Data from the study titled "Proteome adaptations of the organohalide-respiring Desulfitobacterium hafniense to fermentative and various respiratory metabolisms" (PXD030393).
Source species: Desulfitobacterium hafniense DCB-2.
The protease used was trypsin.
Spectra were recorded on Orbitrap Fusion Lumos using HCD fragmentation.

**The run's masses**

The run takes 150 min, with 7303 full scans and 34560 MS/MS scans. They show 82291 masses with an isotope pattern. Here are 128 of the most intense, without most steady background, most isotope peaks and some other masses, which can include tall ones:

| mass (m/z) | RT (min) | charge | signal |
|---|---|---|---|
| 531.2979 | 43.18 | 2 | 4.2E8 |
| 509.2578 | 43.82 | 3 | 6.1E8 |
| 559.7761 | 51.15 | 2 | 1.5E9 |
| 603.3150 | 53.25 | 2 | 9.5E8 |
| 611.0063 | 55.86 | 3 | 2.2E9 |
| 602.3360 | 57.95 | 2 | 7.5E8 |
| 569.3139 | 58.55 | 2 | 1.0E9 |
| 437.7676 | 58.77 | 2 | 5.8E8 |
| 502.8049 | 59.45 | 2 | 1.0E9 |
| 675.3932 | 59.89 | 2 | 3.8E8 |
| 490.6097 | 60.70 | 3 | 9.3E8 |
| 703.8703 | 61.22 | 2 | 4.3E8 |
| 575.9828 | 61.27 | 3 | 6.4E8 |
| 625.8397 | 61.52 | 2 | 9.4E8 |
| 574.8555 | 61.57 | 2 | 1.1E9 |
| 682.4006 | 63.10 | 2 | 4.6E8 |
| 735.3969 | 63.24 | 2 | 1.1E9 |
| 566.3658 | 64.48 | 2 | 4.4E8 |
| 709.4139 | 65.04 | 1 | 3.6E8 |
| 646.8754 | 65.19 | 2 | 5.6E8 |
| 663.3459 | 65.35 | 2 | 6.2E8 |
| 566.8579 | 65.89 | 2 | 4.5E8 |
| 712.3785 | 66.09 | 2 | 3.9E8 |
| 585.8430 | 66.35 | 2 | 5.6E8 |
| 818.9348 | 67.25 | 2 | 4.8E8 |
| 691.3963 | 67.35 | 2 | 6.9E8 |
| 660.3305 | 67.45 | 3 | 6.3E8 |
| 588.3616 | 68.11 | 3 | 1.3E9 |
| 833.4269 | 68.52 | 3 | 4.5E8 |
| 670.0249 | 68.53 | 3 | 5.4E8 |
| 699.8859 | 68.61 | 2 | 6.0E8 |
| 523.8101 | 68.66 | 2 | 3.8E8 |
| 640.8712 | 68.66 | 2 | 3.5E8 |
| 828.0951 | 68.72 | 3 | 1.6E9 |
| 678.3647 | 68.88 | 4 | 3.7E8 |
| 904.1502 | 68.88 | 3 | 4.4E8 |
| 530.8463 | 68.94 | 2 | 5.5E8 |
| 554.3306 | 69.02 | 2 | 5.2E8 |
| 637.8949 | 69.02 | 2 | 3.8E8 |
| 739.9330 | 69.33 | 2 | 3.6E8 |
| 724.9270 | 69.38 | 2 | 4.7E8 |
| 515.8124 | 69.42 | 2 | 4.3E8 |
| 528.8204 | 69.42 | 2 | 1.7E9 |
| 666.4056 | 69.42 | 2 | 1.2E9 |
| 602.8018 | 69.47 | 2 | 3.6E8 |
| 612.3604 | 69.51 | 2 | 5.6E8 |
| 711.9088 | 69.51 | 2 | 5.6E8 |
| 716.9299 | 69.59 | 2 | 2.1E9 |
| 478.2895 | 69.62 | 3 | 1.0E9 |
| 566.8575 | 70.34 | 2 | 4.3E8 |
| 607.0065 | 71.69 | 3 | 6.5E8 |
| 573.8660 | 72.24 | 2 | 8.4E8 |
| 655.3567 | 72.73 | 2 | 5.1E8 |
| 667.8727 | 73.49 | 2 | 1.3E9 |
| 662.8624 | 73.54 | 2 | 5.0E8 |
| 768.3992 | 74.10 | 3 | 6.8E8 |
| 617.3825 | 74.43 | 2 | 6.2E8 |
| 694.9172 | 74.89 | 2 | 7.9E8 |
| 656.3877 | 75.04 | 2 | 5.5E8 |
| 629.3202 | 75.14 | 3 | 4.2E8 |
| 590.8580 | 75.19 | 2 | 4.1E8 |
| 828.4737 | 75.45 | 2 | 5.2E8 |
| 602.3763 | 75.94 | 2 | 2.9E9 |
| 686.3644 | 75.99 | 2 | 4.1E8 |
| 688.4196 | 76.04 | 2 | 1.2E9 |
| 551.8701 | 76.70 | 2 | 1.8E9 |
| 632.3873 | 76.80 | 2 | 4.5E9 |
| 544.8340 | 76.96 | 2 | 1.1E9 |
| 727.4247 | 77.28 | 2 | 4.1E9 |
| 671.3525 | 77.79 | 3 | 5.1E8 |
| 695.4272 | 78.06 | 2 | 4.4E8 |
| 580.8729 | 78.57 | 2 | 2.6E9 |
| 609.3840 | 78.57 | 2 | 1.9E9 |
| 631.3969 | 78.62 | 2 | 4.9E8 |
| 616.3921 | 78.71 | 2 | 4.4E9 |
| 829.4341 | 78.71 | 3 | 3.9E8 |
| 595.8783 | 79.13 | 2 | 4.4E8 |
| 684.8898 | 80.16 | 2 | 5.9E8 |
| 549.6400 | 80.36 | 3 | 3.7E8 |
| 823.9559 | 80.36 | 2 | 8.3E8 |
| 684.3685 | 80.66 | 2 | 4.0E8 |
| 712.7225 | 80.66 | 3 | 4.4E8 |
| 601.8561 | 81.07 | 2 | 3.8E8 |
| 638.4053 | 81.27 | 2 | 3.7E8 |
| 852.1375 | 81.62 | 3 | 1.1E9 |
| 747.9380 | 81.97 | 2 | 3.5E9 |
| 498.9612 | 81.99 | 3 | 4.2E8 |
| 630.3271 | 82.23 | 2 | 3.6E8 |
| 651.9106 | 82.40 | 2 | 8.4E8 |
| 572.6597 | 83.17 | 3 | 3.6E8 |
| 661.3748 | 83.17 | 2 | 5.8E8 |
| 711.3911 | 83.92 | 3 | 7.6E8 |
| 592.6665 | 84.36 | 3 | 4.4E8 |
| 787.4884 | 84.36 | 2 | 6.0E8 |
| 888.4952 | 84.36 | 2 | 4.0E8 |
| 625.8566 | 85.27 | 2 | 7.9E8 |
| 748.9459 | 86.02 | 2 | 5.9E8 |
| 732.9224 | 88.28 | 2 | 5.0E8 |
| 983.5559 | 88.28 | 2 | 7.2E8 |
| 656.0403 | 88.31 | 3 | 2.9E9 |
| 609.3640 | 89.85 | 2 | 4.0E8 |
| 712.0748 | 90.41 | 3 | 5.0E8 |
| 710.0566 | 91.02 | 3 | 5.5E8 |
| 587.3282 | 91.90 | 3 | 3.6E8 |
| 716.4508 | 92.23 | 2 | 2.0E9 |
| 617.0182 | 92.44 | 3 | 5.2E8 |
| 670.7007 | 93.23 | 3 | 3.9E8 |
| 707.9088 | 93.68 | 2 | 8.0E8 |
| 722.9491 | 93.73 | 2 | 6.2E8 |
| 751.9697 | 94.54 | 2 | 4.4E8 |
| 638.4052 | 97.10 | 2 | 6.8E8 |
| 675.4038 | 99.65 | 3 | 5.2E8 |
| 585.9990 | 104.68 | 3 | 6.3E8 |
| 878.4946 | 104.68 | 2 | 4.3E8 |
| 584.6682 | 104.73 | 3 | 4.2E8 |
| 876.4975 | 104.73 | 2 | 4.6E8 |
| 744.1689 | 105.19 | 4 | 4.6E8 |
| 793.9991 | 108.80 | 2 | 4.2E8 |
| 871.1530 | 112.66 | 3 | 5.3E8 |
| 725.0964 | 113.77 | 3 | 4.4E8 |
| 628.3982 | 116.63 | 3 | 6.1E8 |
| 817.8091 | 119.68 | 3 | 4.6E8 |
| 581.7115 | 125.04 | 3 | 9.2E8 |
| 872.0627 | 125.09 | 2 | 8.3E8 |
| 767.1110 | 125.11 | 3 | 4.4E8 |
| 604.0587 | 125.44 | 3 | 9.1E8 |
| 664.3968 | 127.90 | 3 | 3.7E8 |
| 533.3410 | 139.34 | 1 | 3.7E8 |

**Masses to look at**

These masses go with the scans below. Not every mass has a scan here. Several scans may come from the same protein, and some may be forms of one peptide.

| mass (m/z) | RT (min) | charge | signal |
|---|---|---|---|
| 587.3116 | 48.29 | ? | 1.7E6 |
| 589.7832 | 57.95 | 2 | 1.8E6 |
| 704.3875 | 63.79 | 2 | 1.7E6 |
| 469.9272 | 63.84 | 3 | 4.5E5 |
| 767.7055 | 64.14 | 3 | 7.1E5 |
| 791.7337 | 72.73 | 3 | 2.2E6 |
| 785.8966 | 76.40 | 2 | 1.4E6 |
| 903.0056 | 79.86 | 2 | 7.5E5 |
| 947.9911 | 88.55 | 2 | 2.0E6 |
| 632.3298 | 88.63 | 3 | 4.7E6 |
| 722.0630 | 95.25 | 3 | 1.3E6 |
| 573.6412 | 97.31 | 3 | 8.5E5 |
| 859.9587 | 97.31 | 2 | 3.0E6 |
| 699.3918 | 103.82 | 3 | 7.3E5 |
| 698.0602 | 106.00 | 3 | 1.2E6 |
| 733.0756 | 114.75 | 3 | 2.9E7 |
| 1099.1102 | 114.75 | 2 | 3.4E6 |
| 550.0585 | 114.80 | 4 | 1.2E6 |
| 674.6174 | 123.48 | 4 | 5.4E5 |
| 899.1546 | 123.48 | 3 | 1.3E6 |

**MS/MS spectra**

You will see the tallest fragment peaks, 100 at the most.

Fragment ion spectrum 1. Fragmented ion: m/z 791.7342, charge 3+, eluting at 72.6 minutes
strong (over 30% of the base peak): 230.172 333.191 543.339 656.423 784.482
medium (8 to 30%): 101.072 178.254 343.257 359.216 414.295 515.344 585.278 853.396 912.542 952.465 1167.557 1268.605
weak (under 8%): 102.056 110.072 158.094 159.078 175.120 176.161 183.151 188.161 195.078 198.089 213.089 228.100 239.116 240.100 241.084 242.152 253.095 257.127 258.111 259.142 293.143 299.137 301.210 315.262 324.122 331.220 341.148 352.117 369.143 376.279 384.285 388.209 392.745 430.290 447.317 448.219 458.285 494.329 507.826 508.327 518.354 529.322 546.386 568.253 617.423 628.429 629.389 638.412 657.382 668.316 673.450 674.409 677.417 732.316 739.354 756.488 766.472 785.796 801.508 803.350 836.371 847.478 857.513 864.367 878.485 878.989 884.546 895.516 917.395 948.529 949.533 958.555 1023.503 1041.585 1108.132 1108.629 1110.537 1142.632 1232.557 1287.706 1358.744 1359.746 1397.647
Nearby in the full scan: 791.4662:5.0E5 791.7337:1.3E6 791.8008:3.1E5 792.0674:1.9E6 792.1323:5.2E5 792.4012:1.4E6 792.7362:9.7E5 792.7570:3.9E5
Sequence: [+229.1629]-IAEIQQETGSAVNAM[+15.9949]HDGTR
Estimated confidence: 99%
Other contenders: nothing close
Source protein: Methyl-accepting chemotaxis sensory transducer (Dhaf_1373, B8G2B1)
What each peak is: 175.120: y1, 333.191: y3, 448.219: y4, 585.278: y5, 293.143: y5^2, 732.316: y6, 803.350: y7, 917.395: y8, 343.257: b1, 414.295: b2, 543.339: b3, 656.423: b4, 784.482: b5, 912.542: b6, 1041.585: b7, 1142.632: b8, 158.094: y1-NH3, 259.142: y2-NH3, 568.253: y5-NH3, 668.316: y6-CH4SO, 739.354: y7-CH4SO, 853.396: y8-CH4SO, 952.465: y9-CH4SO, 1023.503: y10-CH4SO, 1110.537: y11-CH4SO, 1167.557: y12-CH4SO, 1268.605: y13-CH4SO, 1397.647: y14-CH4SO, 638.412: b4-H2O, 766.472: b5-H2O, 895.516: b6-NH3, 315.262: a1, 515.344: a3, 628.429: a4, 756.488: a5, 884.546: a6, 159.078: internal-TG, 240.100: internal-QE-H2O, 242.152: internal-IQ, 253.095: internal-HD, 257.127: internal-QQ, 258.111: internal-QE, 101.072: imm Q, 102.056: imm E, 110.072: imm H, 230.172: cleaved tag

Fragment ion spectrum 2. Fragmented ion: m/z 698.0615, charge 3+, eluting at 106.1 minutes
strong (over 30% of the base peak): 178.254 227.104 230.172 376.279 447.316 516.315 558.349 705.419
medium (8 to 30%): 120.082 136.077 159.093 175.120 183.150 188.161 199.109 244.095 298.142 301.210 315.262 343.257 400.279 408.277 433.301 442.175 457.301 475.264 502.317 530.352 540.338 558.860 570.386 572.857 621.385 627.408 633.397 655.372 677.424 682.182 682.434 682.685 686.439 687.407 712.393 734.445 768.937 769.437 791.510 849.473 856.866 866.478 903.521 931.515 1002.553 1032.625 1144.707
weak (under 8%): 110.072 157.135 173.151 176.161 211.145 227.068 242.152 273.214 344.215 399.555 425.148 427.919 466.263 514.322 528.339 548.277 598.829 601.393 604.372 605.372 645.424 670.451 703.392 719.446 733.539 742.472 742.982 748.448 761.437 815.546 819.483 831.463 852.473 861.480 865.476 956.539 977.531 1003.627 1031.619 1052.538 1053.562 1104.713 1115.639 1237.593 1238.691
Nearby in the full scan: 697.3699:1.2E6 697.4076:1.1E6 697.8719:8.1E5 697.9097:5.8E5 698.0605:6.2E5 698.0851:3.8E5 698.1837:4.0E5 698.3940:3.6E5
Sequence: [+229.1629]-AVGTFPEALQDTWAK[+229.1629]
Estimated confidence: 99%
Other contenders: nothing close
Source protein: Transcriptional regulator, AraC family (Dhaf_2210, B8FSN2)
What each peak is: 376.279: y1, 447.316: y2, 633.397: y3, 734.445: y4, 849.473: y5, 977.531: y6, 301.210: b1, 400.279: b2, 457.301: b3, 558.349: b4, 705.419: b5, 931.515: b7, 1002.553: b8, 1115.639: b9, 831.463: y5-H2O, 540.338: b4-H2O, 687.407: b5-H2O, 273.214: a1, 530.352: a4, 677.424: a5, 903.521: a7, 298.142: internal-PEA, 120.082: imm F, 159.093: imm W, 230.172: cleaved tag

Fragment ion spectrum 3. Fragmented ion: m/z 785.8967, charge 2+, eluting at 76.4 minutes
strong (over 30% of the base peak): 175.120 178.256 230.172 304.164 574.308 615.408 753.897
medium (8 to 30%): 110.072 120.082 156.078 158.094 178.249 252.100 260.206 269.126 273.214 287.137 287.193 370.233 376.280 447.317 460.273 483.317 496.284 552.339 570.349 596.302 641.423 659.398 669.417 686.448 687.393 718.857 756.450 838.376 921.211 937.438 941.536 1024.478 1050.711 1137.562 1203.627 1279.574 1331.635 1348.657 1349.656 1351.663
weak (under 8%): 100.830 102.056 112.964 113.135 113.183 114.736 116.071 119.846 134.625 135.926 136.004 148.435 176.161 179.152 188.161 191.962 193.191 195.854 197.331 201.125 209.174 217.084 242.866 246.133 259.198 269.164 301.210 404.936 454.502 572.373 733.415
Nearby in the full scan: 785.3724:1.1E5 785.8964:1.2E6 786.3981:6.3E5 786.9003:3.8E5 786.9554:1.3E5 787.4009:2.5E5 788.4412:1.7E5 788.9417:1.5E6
Sequence: [+229.1629]-GM[+15.9949]LSVSANFDER
Estimated confidence: 99%
Other contenders: nothing close
Source protein: Transcriptional regulator, AraC family (Dhaf_2210, B8FSN2)
What each peak is: 175.120: y1, 304.164: y2, 838.376: y7, 937.438: y8, 1024.478: y9, 1137.562: y10, 287.193: b1, 733.415: b5, 158.094: y1-NH3, 287.137: y2-NH3, 370.233: b2-CH4SO, 483.317: b3-CH4SO, 570.349: b4-CH4SO, 669.417: b5-CH4SO, 756.450: b6-CH4SO, 941.536: b8-CH4SO, 1203.627: b10-CH4SO, 259.198: a1, 753.897: precursor-CH4SO^2, 102.056: imm E, 120.082: imm F, 230.172: cleaved tag

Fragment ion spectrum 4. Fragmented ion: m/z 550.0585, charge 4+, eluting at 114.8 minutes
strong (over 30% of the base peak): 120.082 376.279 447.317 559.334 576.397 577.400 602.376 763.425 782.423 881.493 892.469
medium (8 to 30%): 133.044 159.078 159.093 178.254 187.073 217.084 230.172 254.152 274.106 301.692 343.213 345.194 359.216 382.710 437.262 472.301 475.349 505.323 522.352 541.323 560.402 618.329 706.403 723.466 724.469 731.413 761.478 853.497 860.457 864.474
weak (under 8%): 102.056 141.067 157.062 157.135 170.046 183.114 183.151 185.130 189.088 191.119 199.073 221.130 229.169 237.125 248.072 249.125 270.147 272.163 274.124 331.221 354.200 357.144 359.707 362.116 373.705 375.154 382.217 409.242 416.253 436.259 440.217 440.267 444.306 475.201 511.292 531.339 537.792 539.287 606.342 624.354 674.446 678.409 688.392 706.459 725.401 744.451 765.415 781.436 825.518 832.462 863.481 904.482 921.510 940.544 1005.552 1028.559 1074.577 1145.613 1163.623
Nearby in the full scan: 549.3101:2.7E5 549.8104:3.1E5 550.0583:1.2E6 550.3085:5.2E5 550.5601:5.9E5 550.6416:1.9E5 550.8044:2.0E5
Sequence: [+229.1629]-ELSFGELSALC[+57.0215]SNLAK[+229.1629]
Estimated confidence: 99%
Other contenders: nothing close
Source protein: Rubredoxin-type Fe(Cys)4 protein (Dhaf_2234, B8FSQ6)
What each peak is: 376.279: y1, 447.317: y2, 560.402: y3, 674.446: y4, 761.478: y5, 921.510: y6, 359.216: b1, 472.301: b2, 559.334: b3, 706.403: b4, 763.425: b5, 892.469: b6, 1005.552: b7, 1163.623: b9, 744.451: y5-NH3, 904.482: y6-NH3, 541.323: b3-H2O, 688.392: b4-H2O, 1074.577: b8-H2O, 1145.613: b9-H2O, 331.221: a1, 444.306: a2, 531.339: a3, 678.409: a4, 864.474: a6, 254.152: internal-LSA-H2O, 272.163: internal-LSA, 362.116: internal-C[+57.0215]SN, 475.201: internal-LC[+57.0215]SN, 102.056: imm E, 120.082: imm F, 133.044: imm C(cam), 230.172: cleaved tag

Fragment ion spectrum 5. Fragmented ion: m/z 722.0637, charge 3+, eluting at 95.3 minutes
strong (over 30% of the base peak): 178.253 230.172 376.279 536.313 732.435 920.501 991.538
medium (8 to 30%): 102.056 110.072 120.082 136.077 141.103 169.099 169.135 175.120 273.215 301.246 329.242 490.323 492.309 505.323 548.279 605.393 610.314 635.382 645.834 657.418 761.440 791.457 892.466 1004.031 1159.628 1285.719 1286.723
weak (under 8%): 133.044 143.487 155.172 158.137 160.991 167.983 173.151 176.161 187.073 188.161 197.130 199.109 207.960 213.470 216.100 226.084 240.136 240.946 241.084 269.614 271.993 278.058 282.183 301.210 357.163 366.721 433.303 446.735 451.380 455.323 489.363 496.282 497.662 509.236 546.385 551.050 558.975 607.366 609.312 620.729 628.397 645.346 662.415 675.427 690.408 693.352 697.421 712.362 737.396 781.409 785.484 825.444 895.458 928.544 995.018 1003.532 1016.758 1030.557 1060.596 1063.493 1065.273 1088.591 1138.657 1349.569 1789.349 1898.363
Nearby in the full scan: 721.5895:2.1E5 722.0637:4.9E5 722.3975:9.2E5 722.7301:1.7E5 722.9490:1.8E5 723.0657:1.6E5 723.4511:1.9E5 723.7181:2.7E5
Sequence: [+229.1629]-VYIGEEAPAIC[+57.0215]PVC[+57.0215]K[+229.1629]
Estimated confidence: 99%
Other contenders: nothing close
Source protein: Rubredoxin-type Fe(Cys)4 protein (Dhaf_2234, B8FSQ6)
What each peak is: 376.279: y1, 536.313: y2, 635.382: y3, 732.435: y4, 366.721: y4^2, 892.466: y5, 446.735: y5^2, 329.242: b1, 492.309: b2, 605.393: b3, 662.415: b4, 791.457: b5, 920.501: b6, 991.538: b7, 1088.591: b8, 1159.628: b9, 301.246: a1, 1060.596: a8, 240.136: internal-APA, 282.183: internal-PAI, 357.163: internal-C[+57.0215]PV, 102.056: imm E, 133.044: imm C(cam), 136.077: imm Y, 230.172: cleaved tag

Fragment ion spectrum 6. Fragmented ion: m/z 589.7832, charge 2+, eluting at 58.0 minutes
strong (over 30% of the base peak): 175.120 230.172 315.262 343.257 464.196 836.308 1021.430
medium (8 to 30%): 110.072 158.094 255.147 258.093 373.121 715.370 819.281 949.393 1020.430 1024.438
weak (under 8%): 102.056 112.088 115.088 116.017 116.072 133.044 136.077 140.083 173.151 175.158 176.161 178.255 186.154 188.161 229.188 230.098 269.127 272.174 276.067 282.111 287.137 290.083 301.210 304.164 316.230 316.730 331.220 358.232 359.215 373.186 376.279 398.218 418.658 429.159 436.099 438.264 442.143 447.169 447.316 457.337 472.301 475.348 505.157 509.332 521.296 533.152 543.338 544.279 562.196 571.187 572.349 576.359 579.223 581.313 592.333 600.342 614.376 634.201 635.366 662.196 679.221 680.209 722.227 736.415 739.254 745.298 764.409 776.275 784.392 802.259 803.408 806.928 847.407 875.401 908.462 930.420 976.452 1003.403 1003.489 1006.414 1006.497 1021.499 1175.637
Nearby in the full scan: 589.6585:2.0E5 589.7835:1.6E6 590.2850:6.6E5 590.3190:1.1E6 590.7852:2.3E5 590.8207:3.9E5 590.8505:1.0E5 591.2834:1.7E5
Sequence: [+229.1629]-LPC[+57.0215]DC[+57.0215]ER
Estimated confidence: 99%
Other contenders: nothing close
Source protein: Putative ComF operon protein (Dhaf_3069, B8G031)
What each peak is: 175.120: y1, 304.164: y2, 464.196: y3, 579.223: y4, 739.254: y5, 836.308: y6, 418.658: y6^2, 343.257: b1, 600.342: b3, 715.370: b4, 875.401: b5, 158.094: y1-NH3, 287.137: y2-NH3, 447.169: y3-NH3, 562.196: y4-NH3, 722.227: y5-NH3, 819.281: y6-NH3, 315.262: a1, 572.349: a3, 847.407: a5, 230.098: internal-PC[+57.0215]-CO, 258.093: internal-PC[+57.0215], 276.067: internal-C[+57.0215]D, 290.083: internal-C[+57.0215]E, 373.121: internal-PC[+57.0215]D, 436.099: internal-C[+57.0215]DC[+57.0215], 533.152: internal-PC[+57.0215]DC[+57.0215], 662.196: internal-PC[+57.0215]DC[+57.0215]E, 102.056: imm E, 112.088: imm R-NH3, 133.044: imm C(cam), 230.172: cleaved tag

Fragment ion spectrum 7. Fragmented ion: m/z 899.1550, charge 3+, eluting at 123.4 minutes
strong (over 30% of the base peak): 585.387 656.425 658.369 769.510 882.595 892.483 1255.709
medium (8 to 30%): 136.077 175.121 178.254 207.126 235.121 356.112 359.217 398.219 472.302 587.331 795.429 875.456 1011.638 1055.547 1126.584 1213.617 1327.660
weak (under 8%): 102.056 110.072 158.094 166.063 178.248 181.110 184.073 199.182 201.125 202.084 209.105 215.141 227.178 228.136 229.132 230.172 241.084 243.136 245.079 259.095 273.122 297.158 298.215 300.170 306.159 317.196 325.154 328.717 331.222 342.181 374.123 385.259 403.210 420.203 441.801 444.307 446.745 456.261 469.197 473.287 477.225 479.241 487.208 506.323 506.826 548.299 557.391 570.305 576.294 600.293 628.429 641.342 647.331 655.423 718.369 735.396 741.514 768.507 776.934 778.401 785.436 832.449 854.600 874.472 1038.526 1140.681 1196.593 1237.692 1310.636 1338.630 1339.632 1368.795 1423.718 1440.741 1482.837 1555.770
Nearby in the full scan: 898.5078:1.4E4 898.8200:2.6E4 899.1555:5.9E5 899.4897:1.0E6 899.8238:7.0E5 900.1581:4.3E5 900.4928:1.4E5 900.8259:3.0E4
Sequence: [+229.1629]-ELLALIEEDLNSAYPHANGVAAR
Estimated confidence: 99%
Other contenders: nothing close
Source protein: Rubredoxin-type Fe(Cys)4 protein (Dhaf_2234, B8FSQ6)
What each peak is: 175.121: y1, 317.196: y3, 473.287: y5, 587.331: y6, 658.369: y7, 795.429: y8, 398.219: y8^2, 892.483: y9, 446.745: y9^2, 1055.547: y10, 1126.584: y11, 1213.617: y12, 1327.660: y13, 1440.741: y14, 1555.770: y15, 359.217: b1, 472.302: b2, 585.387: b3, 656.425: b4, 769.510: b5, 882.595: b6, 1011.638: b7, 1140.681: b8, 1255.709: b9, 1368.795: b10, 1482.837: b11, 158.094: y1-NH3, 229.132: y2-NH3, 300.170: y3-NH3, 456.261: y5-NH3, 570.305: y6-NH3, 641.342: y7-NH3, 778.401: y8-NH3, 875.456: y9-NH3, 1038.526: y10-NH3, 1196.593: y12-NH3, 1310.636: y13-NH3, 1423.718: y14-NH3, 1237.692: b9-H2O, 331.222: a1, 444.307: a2, 557.391: a3, 628.429: a4, 741.514: a5, 854.600: a6, 181.110: internal-HA-CO, 184.073: internal-NS-H2O, 199.182: internal-LL-CO, 202.084: internal-NS, 207.126: internal-PH-CO, 209.105: internal-HA, 215.141: internal-IE-CO, 227.178: internal-LL, 228.136: internal-LN, 235.121: internal-PH, 241.084: internal-EE-H2O, 243.136: internal-IE, 245.079: internal-ED, 259.095: internal-EE, 273.122: internal-NSA, 298.215: internal-LLA, 306.159: internal-PHA, 342.181: internal-ANGV, 356.112: internal-EED-H2O, 374.123: internal-EED, 420.203: internal-PHAN, 477.225: internal-PHANG, 487.208: internal-IEED, 576.294: internal-PHANGV, 102.056: imm E, 110.072: imm H, 136.077: imm Y, 230.172: cleaved tag

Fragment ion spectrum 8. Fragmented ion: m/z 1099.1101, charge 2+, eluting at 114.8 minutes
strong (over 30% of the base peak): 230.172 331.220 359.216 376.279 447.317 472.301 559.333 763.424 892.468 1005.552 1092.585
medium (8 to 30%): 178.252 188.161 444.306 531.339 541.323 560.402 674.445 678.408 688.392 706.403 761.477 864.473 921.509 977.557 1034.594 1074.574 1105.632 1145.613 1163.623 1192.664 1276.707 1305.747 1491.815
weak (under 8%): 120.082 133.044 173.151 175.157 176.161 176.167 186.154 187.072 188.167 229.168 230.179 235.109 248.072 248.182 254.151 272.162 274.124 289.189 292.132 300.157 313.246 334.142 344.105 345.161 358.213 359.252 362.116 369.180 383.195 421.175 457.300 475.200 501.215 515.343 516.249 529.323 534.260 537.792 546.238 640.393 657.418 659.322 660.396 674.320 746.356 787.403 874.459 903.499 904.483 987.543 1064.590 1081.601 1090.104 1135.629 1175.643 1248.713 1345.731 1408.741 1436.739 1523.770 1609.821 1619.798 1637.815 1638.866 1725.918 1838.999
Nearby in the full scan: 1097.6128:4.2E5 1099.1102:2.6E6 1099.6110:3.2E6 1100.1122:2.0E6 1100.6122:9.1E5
Same neutral mass as scan 4, at another charge and at about the same time. Shared peaks include scan 4's b7, b9, y1, y2, y3, y4, y5 and y6.
Sequence: [+229.1629]-ELSFGELSALC[+57.0215]SNLAK[+229.1629]
Estimated confidence: 99%
Other contenders: nothing close
Source protein: Rubredoxin-type Fe(Cys)4 protein (Dhaf_2234, B8FSQ6)
What each peak is: 376.279: y1, 447.317: y2, 560.402: y3, 674.445: y4, 761.477: y5, 921.509: y6, 1034.594: y7, 1105.632: y8, 1192.664: y9, 1305.747: y10, 1491.815: y12, 1725.918: y14, 1838.999: y15, 359.216: b1, 472.301: b2, 559.333: b3, 706.403: b4, 763.424: b5, 892.468: b6, 1005.552: b7, 1092.585: b8, 1163.623: b9, 1276.707: b10, 1436.739: b11, 1523.770: b12, 1637.815: b13, 359.252: y1-NH3, 657.418: y4-NH3, 903.499: y6-H2O, 904.483: y6-NH3, 1175.643: y9-NH3, 541.323: b3-H2O, 688.392: b4-H2O, 874.459: b6-H2O, 987.543: b7-H2O, 1074.574: b8-H2O, 1145.613: b9-H2O, 1619.798: b13-H2O, 331.220: a1, 444.306: a2, 531.339: a3, 678.408: a4, 864.473: a6, 977.557: a7, 1064.590: a8, 1135.629: a9, 1248.713: a10, 1408.741: a11, 1609.821: a13, 1090.104: precursor-H2O^2, 187.072: internal-GE, 235.109: internal-SF, 248.072: internal-C[+57.0215]S, 254.151: internal-LSA-H2O, 272.162: internal-LSA, 274.124: internal-LC[+57.0215], 292.132: internal-SFG, 300.157: internal-GEL, 334.142: internal-FGE, 344.105: internal-C[+57.0215]SN-H2O, 345.161: internal-ALC[+57.0215], 362.116: internal-C[+57.0215]SN, 421.175: internal-SFGE, 475.200: internal-LC[+57.0215]SN, 120.082: imm F, 133.044: imm C(cam), 230.172: cleaved tag

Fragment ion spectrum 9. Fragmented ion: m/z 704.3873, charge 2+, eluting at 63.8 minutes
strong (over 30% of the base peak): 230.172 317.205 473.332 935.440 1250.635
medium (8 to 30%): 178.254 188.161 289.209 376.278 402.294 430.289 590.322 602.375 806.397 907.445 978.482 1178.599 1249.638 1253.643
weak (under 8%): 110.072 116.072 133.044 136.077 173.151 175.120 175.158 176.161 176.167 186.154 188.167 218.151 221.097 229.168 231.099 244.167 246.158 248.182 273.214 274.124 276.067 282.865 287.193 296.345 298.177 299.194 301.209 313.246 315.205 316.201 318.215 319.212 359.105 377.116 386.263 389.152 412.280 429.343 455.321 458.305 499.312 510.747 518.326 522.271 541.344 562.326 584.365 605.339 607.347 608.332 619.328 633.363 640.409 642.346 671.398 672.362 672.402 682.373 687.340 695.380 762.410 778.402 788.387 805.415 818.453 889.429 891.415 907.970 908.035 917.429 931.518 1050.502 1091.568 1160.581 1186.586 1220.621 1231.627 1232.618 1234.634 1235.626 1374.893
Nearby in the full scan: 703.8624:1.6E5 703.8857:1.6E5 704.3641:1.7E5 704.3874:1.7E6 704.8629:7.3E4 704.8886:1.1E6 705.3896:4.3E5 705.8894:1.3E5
Sequence: [+229.1629]-SLC[+57.0215]DTEPK[+229.1629]
Estimated confidence: 99%
Other contenders: nothing close
Source protein: Transcriptional regulator, AraC family (Dhaf_2210, B8FSN2)
What each peak is: 376.278: y1, 473.332: y2, 602.375: y3, 818.453: y5, 978.482: y6, 1091.568: y7, 317.205: b1, 430.289: b2, 590.322: b3, 806.397: b5, 935.440: b6, 455.321: y2-H2O, 584.365: y3-H2O, 412.280: b2-H2O, 687.340: b4-H2O, 788.387: b5-H2O, 917.429: b6-H2O, 289.209: a1, 402.294: a2, 562.326: a3, 778.402: a5, 907.445: a6, 695.380: precursor-H2O^2, 231.099: internal-TE, 274.124: internal-LC[+57.0215], 276.067: internal-C[+57.0215]D, 359.105: internal-C[+57.0215]DT-H2O, 377.116: internal-C[+57.0215]DT, 389.152: internal-LC[+57.0215]D, 133.044: imm C(cam), 230.172: cleaved tag

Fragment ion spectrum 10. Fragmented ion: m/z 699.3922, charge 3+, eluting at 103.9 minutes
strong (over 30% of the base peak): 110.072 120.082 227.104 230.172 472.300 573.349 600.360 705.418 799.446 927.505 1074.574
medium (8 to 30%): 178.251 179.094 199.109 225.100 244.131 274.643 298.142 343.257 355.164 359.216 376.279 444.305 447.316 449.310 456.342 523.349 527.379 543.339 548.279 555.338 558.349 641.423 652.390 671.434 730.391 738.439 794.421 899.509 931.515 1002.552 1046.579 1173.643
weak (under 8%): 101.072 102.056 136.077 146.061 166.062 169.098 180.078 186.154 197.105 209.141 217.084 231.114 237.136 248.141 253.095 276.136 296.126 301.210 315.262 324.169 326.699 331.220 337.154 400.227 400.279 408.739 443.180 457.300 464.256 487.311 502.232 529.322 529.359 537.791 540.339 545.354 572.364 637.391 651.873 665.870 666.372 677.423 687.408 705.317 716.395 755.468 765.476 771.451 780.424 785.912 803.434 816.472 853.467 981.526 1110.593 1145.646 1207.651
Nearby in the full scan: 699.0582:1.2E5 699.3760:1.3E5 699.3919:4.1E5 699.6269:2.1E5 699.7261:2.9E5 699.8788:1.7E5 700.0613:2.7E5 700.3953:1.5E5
Against scan 2, this peptide measures about 3.99 Da heavier. Recurring here: that scan's b2, b3, b4, b5, b7, b8, y1 and y2. Shifted by that mass: scan 2's y3 to 637.391, y4 to 738.439, y5 to 853.467, y6 to 981.526.
Sequence: [+229.1629]-AVGTFPEALQDTW[+3.9949]AK[+229.1629]
Estimated confidence: 90%
Other contenders: nothing close
Source protein: Transcriptional regulator, AraC family (Dhaf_2210, B8FSN2)
What each peak is: 376.279: y1, 447.316: y2, 637.391: y3, 738.439: y4, 853.467: y5, 981.526: y6, 301.210: b1, 400.279: b2, 457.300: b3, 558.349: b4, 705.418: b5, 931.515: b7, 1002.552: b8, 540.339: b4-H2O, 687.408: b5-H2O, 677.423: a5, 101.072: imm Q, 102.056: imm E, 120.082: imm F, 230.172: cleaved tag

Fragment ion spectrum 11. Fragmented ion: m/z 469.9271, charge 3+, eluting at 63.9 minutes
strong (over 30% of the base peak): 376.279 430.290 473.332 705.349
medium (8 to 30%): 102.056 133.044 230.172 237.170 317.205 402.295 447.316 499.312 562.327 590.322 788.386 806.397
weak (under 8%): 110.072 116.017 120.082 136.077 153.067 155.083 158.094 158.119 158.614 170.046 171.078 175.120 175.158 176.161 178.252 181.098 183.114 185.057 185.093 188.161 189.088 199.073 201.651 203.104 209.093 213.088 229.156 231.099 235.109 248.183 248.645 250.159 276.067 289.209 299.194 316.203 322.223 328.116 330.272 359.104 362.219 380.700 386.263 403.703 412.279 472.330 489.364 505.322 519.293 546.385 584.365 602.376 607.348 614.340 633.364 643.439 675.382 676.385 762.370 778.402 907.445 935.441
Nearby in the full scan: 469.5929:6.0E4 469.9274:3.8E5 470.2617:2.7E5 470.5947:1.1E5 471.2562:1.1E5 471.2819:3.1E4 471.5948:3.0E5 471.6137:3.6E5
Same neutral mass as scan 9, in a different charge state and at about the same time. The peaks in common include that scan's b1, b2, b3, b5, b6, y1, y2 and y3.
Sequence: [+229.1629]-SLC[+57.0215]DTEPK[+229.1629]
Estimated confidence: 99%
Other contenders: nothing close
Source protein: Transcriptional regulator, AraC family (Dhaf_2210, B8FSN2)
What each peak is: 376.279: y1, 473.332: y2, 237.170: y2^2, 602.376: y3, 317.205: b1, 430.290: b2, 590.322: b3, 705.349: b4, 806.397: b5, 935.441: b6, 584.365: y3-H2O, 412.279: b2-H2O, 788.386: b5-H2O, 289.209: a1, 402.295: a2, 562.327: a3, 778.402: a5, 907.445: a6, 203.104: internal-TE-CO, 213.088: internal-TE-H2O, 231.099: internal-TE, 276.067: internal-C[+57.0215]D, 102.056: imm E, 133.044: imm C(cam), 230.172: cleaved tag

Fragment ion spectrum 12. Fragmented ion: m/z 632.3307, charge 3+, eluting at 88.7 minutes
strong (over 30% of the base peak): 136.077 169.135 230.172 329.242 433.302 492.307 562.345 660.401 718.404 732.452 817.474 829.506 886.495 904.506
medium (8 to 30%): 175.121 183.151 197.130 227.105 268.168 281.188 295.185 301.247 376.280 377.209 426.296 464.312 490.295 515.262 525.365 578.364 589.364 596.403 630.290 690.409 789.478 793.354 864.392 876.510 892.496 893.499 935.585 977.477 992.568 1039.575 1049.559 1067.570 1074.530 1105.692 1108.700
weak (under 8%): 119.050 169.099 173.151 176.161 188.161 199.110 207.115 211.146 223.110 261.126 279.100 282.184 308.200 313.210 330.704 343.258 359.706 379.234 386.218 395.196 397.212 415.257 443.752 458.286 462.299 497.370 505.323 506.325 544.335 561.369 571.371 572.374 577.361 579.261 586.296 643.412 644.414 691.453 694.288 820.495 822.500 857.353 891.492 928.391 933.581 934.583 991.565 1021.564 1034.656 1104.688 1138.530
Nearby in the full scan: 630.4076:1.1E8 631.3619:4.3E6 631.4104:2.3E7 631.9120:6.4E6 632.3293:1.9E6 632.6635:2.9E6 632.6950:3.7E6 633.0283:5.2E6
Sequence: [+229.1629]-M[+15.9949]LVAPPLAYDEQM[+15.9949]R
Estimated confidence: 99%
Other contenders: nothing close
Source protein: Methylated DNA-protein cysteine methyltransferase (Dhaf_2320, B8FTB7)
What each peak is: 175.121: y1, 579.261: y4, 694.288: y5, 857.353: y6, 928.391: y7, 1138.530: y9, 377.209: b1, 490.295: b2, 589.364: b3, 660.401: b4, 386.218: y3-CH4SO, 515.262: y4-CH4SO, 630.290: y5-CH4SO, 793.354: y6-CH4SO, 864.392: y7-CH4SO, 977.477: y8-CH4SO, 1074.530: y9-CH4SO, 426.296: b2-CH4SO, 525.365: b3-CH4SO, 596.403: b4-CH4SO, 462.299: a2, 561.369: a3, 136.077: imm Y, 230.172: cleaved tag

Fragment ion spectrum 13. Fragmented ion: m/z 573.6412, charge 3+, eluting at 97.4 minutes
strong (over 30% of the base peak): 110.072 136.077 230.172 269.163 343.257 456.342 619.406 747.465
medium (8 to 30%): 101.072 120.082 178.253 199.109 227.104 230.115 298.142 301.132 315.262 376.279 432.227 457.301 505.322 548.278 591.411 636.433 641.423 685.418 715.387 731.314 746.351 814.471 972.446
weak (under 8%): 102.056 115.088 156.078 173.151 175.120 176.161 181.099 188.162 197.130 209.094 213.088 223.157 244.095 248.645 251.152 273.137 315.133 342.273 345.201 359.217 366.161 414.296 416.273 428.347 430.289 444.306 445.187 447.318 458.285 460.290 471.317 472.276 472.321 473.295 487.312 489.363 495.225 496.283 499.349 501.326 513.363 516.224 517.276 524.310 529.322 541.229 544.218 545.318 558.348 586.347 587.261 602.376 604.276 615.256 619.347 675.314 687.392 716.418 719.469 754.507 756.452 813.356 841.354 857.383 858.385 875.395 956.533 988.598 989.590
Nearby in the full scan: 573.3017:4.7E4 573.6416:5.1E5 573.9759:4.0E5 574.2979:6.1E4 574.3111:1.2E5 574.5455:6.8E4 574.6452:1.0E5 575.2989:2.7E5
Sequence: [+229.1629]-ILYQPEAAGDYHL
Estimated confidence: 99%
Other contenders: nothing close
Source protein: GreA/GreB family elongation factor (Dhaf_4883, B8G0E1)
What each peak is: 269.163: y2, 432.227: y3, 604.276: y5, 675.314: y6, 746.351: y7, 875.395: y8, 972.446: y9, 343.257: b1, 456.342: b2, 619.406: b3, 747.465: b4, 251.152: y2-H2O, 857.383: y8-H2O, 956.533: b6-NH3, 315.262: a1, 428.347: a2, 591.411: a3, 719.469: a4, 199.109: internal-PE-CO, 209.094: internal-PE-H2O, 227.104: internal-PE, 244.095: internal-AGD, 273.137: internal-YH-CO, 298.142: internal-PEA, 301.132: internal-YH, 315.133: internal-AAGD, 541.229: internal-PEAAGD, 101.072: imm Q, 102.056: imm E, 110.072: imm H, 136.077: imm Y, 230.172: cleaved tag

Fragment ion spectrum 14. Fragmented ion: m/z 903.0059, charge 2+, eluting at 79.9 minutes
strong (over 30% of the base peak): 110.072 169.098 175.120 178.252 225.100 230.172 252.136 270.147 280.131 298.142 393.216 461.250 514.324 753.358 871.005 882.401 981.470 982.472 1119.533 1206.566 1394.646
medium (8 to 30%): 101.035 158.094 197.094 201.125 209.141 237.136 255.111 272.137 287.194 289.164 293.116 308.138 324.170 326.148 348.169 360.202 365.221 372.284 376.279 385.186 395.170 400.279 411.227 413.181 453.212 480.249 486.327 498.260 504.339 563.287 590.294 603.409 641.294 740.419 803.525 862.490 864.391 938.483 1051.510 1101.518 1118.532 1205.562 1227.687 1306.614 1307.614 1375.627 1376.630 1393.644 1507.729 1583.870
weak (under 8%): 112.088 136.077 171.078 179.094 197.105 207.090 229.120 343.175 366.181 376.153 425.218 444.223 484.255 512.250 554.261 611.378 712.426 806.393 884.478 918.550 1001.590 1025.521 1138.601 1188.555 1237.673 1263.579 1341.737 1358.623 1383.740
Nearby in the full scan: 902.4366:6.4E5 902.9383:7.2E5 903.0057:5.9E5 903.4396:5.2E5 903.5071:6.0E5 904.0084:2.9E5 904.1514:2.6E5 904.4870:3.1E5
Sequence: [+229.1629]-GINPEM[+15.9949]DSLVQK[+229.1629]
Estimated confidence: 90%
Other contenders: nothing close
Source protein: Transcriptional regulator, AraC family (Dhaf_2210, B8FSN2)
What each peak is: 376.279: y1, 504.339: y2, 603.409: y3, 803.525: y5, 918.550: y6, 287.194: b1, 400.279: b2, 514.324: b3, 611.378: b4, 740.419: b5, 1001.590: y7-CH4SO, 1227.687: y9-CH4SO, 1341.737: y10-CH4SO, 938.483: b7-CH4SO, 1025.521: b8-CH4SO, 1138.601: b9-CH4SO, 1237.673: b10-CH4SO, 372.284: a2, 486.327: a3, 712.426: a5, 871.005: precursor-CH4SO^2, 230.172: cleaved tag

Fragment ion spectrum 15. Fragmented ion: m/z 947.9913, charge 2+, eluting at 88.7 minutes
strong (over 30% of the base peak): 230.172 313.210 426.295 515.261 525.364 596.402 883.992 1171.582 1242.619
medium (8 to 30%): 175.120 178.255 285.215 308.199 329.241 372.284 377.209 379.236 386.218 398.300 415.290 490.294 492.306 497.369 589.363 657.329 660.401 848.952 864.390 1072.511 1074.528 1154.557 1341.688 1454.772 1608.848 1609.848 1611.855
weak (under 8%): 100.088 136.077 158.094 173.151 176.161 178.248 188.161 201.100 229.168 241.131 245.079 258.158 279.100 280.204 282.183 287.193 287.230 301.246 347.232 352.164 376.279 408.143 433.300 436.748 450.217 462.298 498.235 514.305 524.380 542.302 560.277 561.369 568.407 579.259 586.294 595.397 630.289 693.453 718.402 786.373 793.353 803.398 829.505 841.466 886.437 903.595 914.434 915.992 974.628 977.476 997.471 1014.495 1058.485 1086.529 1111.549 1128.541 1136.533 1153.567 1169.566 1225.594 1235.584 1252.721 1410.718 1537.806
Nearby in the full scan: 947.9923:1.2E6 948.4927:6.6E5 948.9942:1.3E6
The same neutral mass as scan 12, at another charge and at about the same time. Recurring here: scan 12's b1, b2, b3, b4, y1 and y4.
Sequence: [+229.1629]-M[+15.9949]LVAPPLAYDEQM[+15.9949]R
Estimated confidence: 90%
Other contenders: nothing close
Source protein: Methylated DNA-protein cysteine methyltransferase (Dhaf_2320, B8FTB7)
What each peak is: 175.120: y1, 450.217: y3, 579.259: y4, 1235.584: y10, 377.209: b1, 490.294: b2, 589.363: b3, 660.401: b4, 158.094: y1-NH3, 258.158: y2-CH4SO, 386.218: y3-CH4SO, 515.261: y4-CH4SO, 630.289: y5-CH4SO, 793.353: y6-CH4SO, 864.390: y7-CH4SO, 977.476: y8-CH4SO, 1074.528: y9-CH4SO, 1171.582: y10-CH4SO, 1242.619: y11-CH4SO, 1341.688: y12-CH4SO, 1454.772: y13-CH4SO, 426.295: b2-CH4SO, 525.364: b3-CH4SO, 596.402: b4-CH4SO, 693.453: b5-CH4SO, 903.595: b7-CH4SO, 974.628: b8-CH4SO, 1252.721: b10-CH4SO, 462.298: a2, 561.369: a3, 915.992: precursor-CH4SO^2, 136.077: imm Y, 230.172: cleaved tag

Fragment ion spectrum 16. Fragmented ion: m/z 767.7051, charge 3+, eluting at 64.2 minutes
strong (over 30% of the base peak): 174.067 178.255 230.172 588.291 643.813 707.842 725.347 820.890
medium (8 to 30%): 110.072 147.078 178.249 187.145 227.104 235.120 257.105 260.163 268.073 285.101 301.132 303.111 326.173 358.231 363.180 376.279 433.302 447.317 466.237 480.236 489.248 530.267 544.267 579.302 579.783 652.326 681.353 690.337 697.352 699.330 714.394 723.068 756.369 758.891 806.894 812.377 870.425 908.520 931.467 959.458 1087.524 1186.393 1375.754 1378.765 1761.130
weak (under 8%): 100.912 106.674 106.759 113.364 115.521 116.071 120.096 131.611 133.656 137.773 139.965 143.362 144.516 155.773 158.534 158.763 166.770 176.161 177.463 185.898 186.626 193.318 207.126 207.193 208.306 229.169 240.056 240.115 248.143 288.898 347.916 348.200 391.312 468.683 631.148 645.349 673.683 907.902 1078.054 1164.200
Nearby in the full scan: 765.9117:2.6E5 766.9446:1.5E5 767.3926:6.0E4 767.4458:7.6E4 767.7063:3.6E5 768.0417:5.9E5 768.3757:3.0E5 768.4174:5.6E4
Sequence: no confident match

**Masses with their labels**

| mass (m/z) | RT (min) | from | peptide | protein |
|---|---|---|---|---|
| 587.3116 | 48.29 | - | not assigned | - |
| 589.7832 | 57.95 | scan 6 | [+229.1629]-LPC[+57.0215]DC[+57.0215]ER | Putative ComF operon protein (B8G031) |
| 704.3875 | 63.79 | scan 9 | [+229.1629]-SLC[+57.0215]DTEPK[+229.1629] | Transcriptional regulator, AraC family (B8FSN2) |
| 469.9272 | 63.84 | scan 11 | [+229.1629]-SLC[+57.0215]DTEPK[+229.1629] | Transcriptional regulator, AraC family (B8FSN2) |
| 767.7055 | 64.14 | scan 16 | not assigned | - |
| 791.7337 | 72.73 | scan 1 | [+229.1629]-IAEIQQETGSAVNAM[+15.9949]HDGTR | Methyl-accepting chemotaxis sensory transducer (B8G2B1) |
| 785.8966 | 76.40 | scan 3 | [+229.1629]-GM[+15.9949]LSVSANFDER | Transcriptional regulator, AraC family (B8FSN2) |
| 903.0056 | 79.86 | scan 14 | [+229.1629]-GINPEM[+15.9949]DSLVQK[+229.1629] | Transcriptional regulator, AraC family (B8FSN2) |
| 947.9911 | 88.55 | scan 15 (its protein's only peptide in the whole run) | [+229.1629]-M[+15.9949]LVAPPLAYDEQM[+15.9949]R | Methylated DNA-protein cysteine methyltransferase (B8FTB7) (rests on one peptide) |
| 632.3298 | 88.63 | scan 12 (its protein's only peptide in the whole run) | [+229.1629]-M[+15.9949]LVAPPLAYDEQM[+15.9949]R | Methylated DNA-protein cysteine methyltransferase (B8FTB7) (rests on one peptide) |
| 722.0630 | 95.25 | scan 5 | [+229.1629]-VYIGEEAPAIC[+57.0215]PVC[+57.0215]K[+229.1629] | Rubredoxin-type Fe(Cys)4 protein (B8FSQ6) |
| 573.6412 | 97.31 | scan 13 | [+229.1629]-ILYQPEAAGDYHL | GreA/GreB family elongation factor (B8G0E1) |
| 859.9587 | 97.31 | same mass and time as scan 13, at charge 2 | [+229.1629]-ILYQPEAAGDYHL | GreA/GreB family elongation factor (B8G0E1) |
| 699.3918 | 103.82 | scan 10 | [+229.1629]-AVGTFPEALQDTW[+3.9949]AK[+229.1629] | Transcriptional regulator, AraC family (B8FSN2) |
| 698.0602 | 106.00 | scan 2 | [+229.1629]-AVGTFPEALQDTWAK[+229.1629] | Transcriptional regulator, AraC family (B8FSN2) |
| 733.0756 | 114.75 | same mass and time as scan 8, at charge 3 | [+229.1629]-ELSFGELSALC[+57.0215]SNLAK[+229.1629] | Rubredoxin-type Fe(Cys)4 protein (B8FSQ6) |
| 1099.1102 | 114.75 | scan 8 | [+229.1629]-ELSFGELSALC[+57.0215]SNLAK[+229.1629] | Rubredoxin-type Fe(Cys)4 protein (B8FSQ6) |
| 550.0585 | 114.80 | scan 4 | [+229.1629]-ELSFGELSALC[+57.0215]SNLAK[+229.1629] | Rubredoxin-type Fe(Cys)4 protein (B8FSQ6) |
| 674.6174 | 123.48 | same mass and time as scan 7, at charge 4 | [+229.1629]-ELLALIEEDLNSAYPHANGVAAR | Rubredoxin-type Fe(Cys)4 protein (B8FSQ6) |
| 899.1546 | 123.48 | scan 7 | [+229.1629]-ELLALIEEDLNSAYPHANGVAAR | Rubredoxin-type Fe(Cys)4 protein (B8FSQ6) |

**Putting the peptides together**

- Scans 2, 3, 9, 10, 11 and 14: 4 peptides of Transcriptional regulator, AraC family (Dhaf_2210, B8FSN2). These scans cover residues 153-164, 175-194 and 232-246 of its 291 residues.
- Scans 4, 5, 7 and 8: 3 peptides of Rubredoxin-type Fe(Cys)4 protein (Dhaf_2234, B8FSQ6). These scans cover residues 74-89, 124-146 and 195-209 of its 221 residues.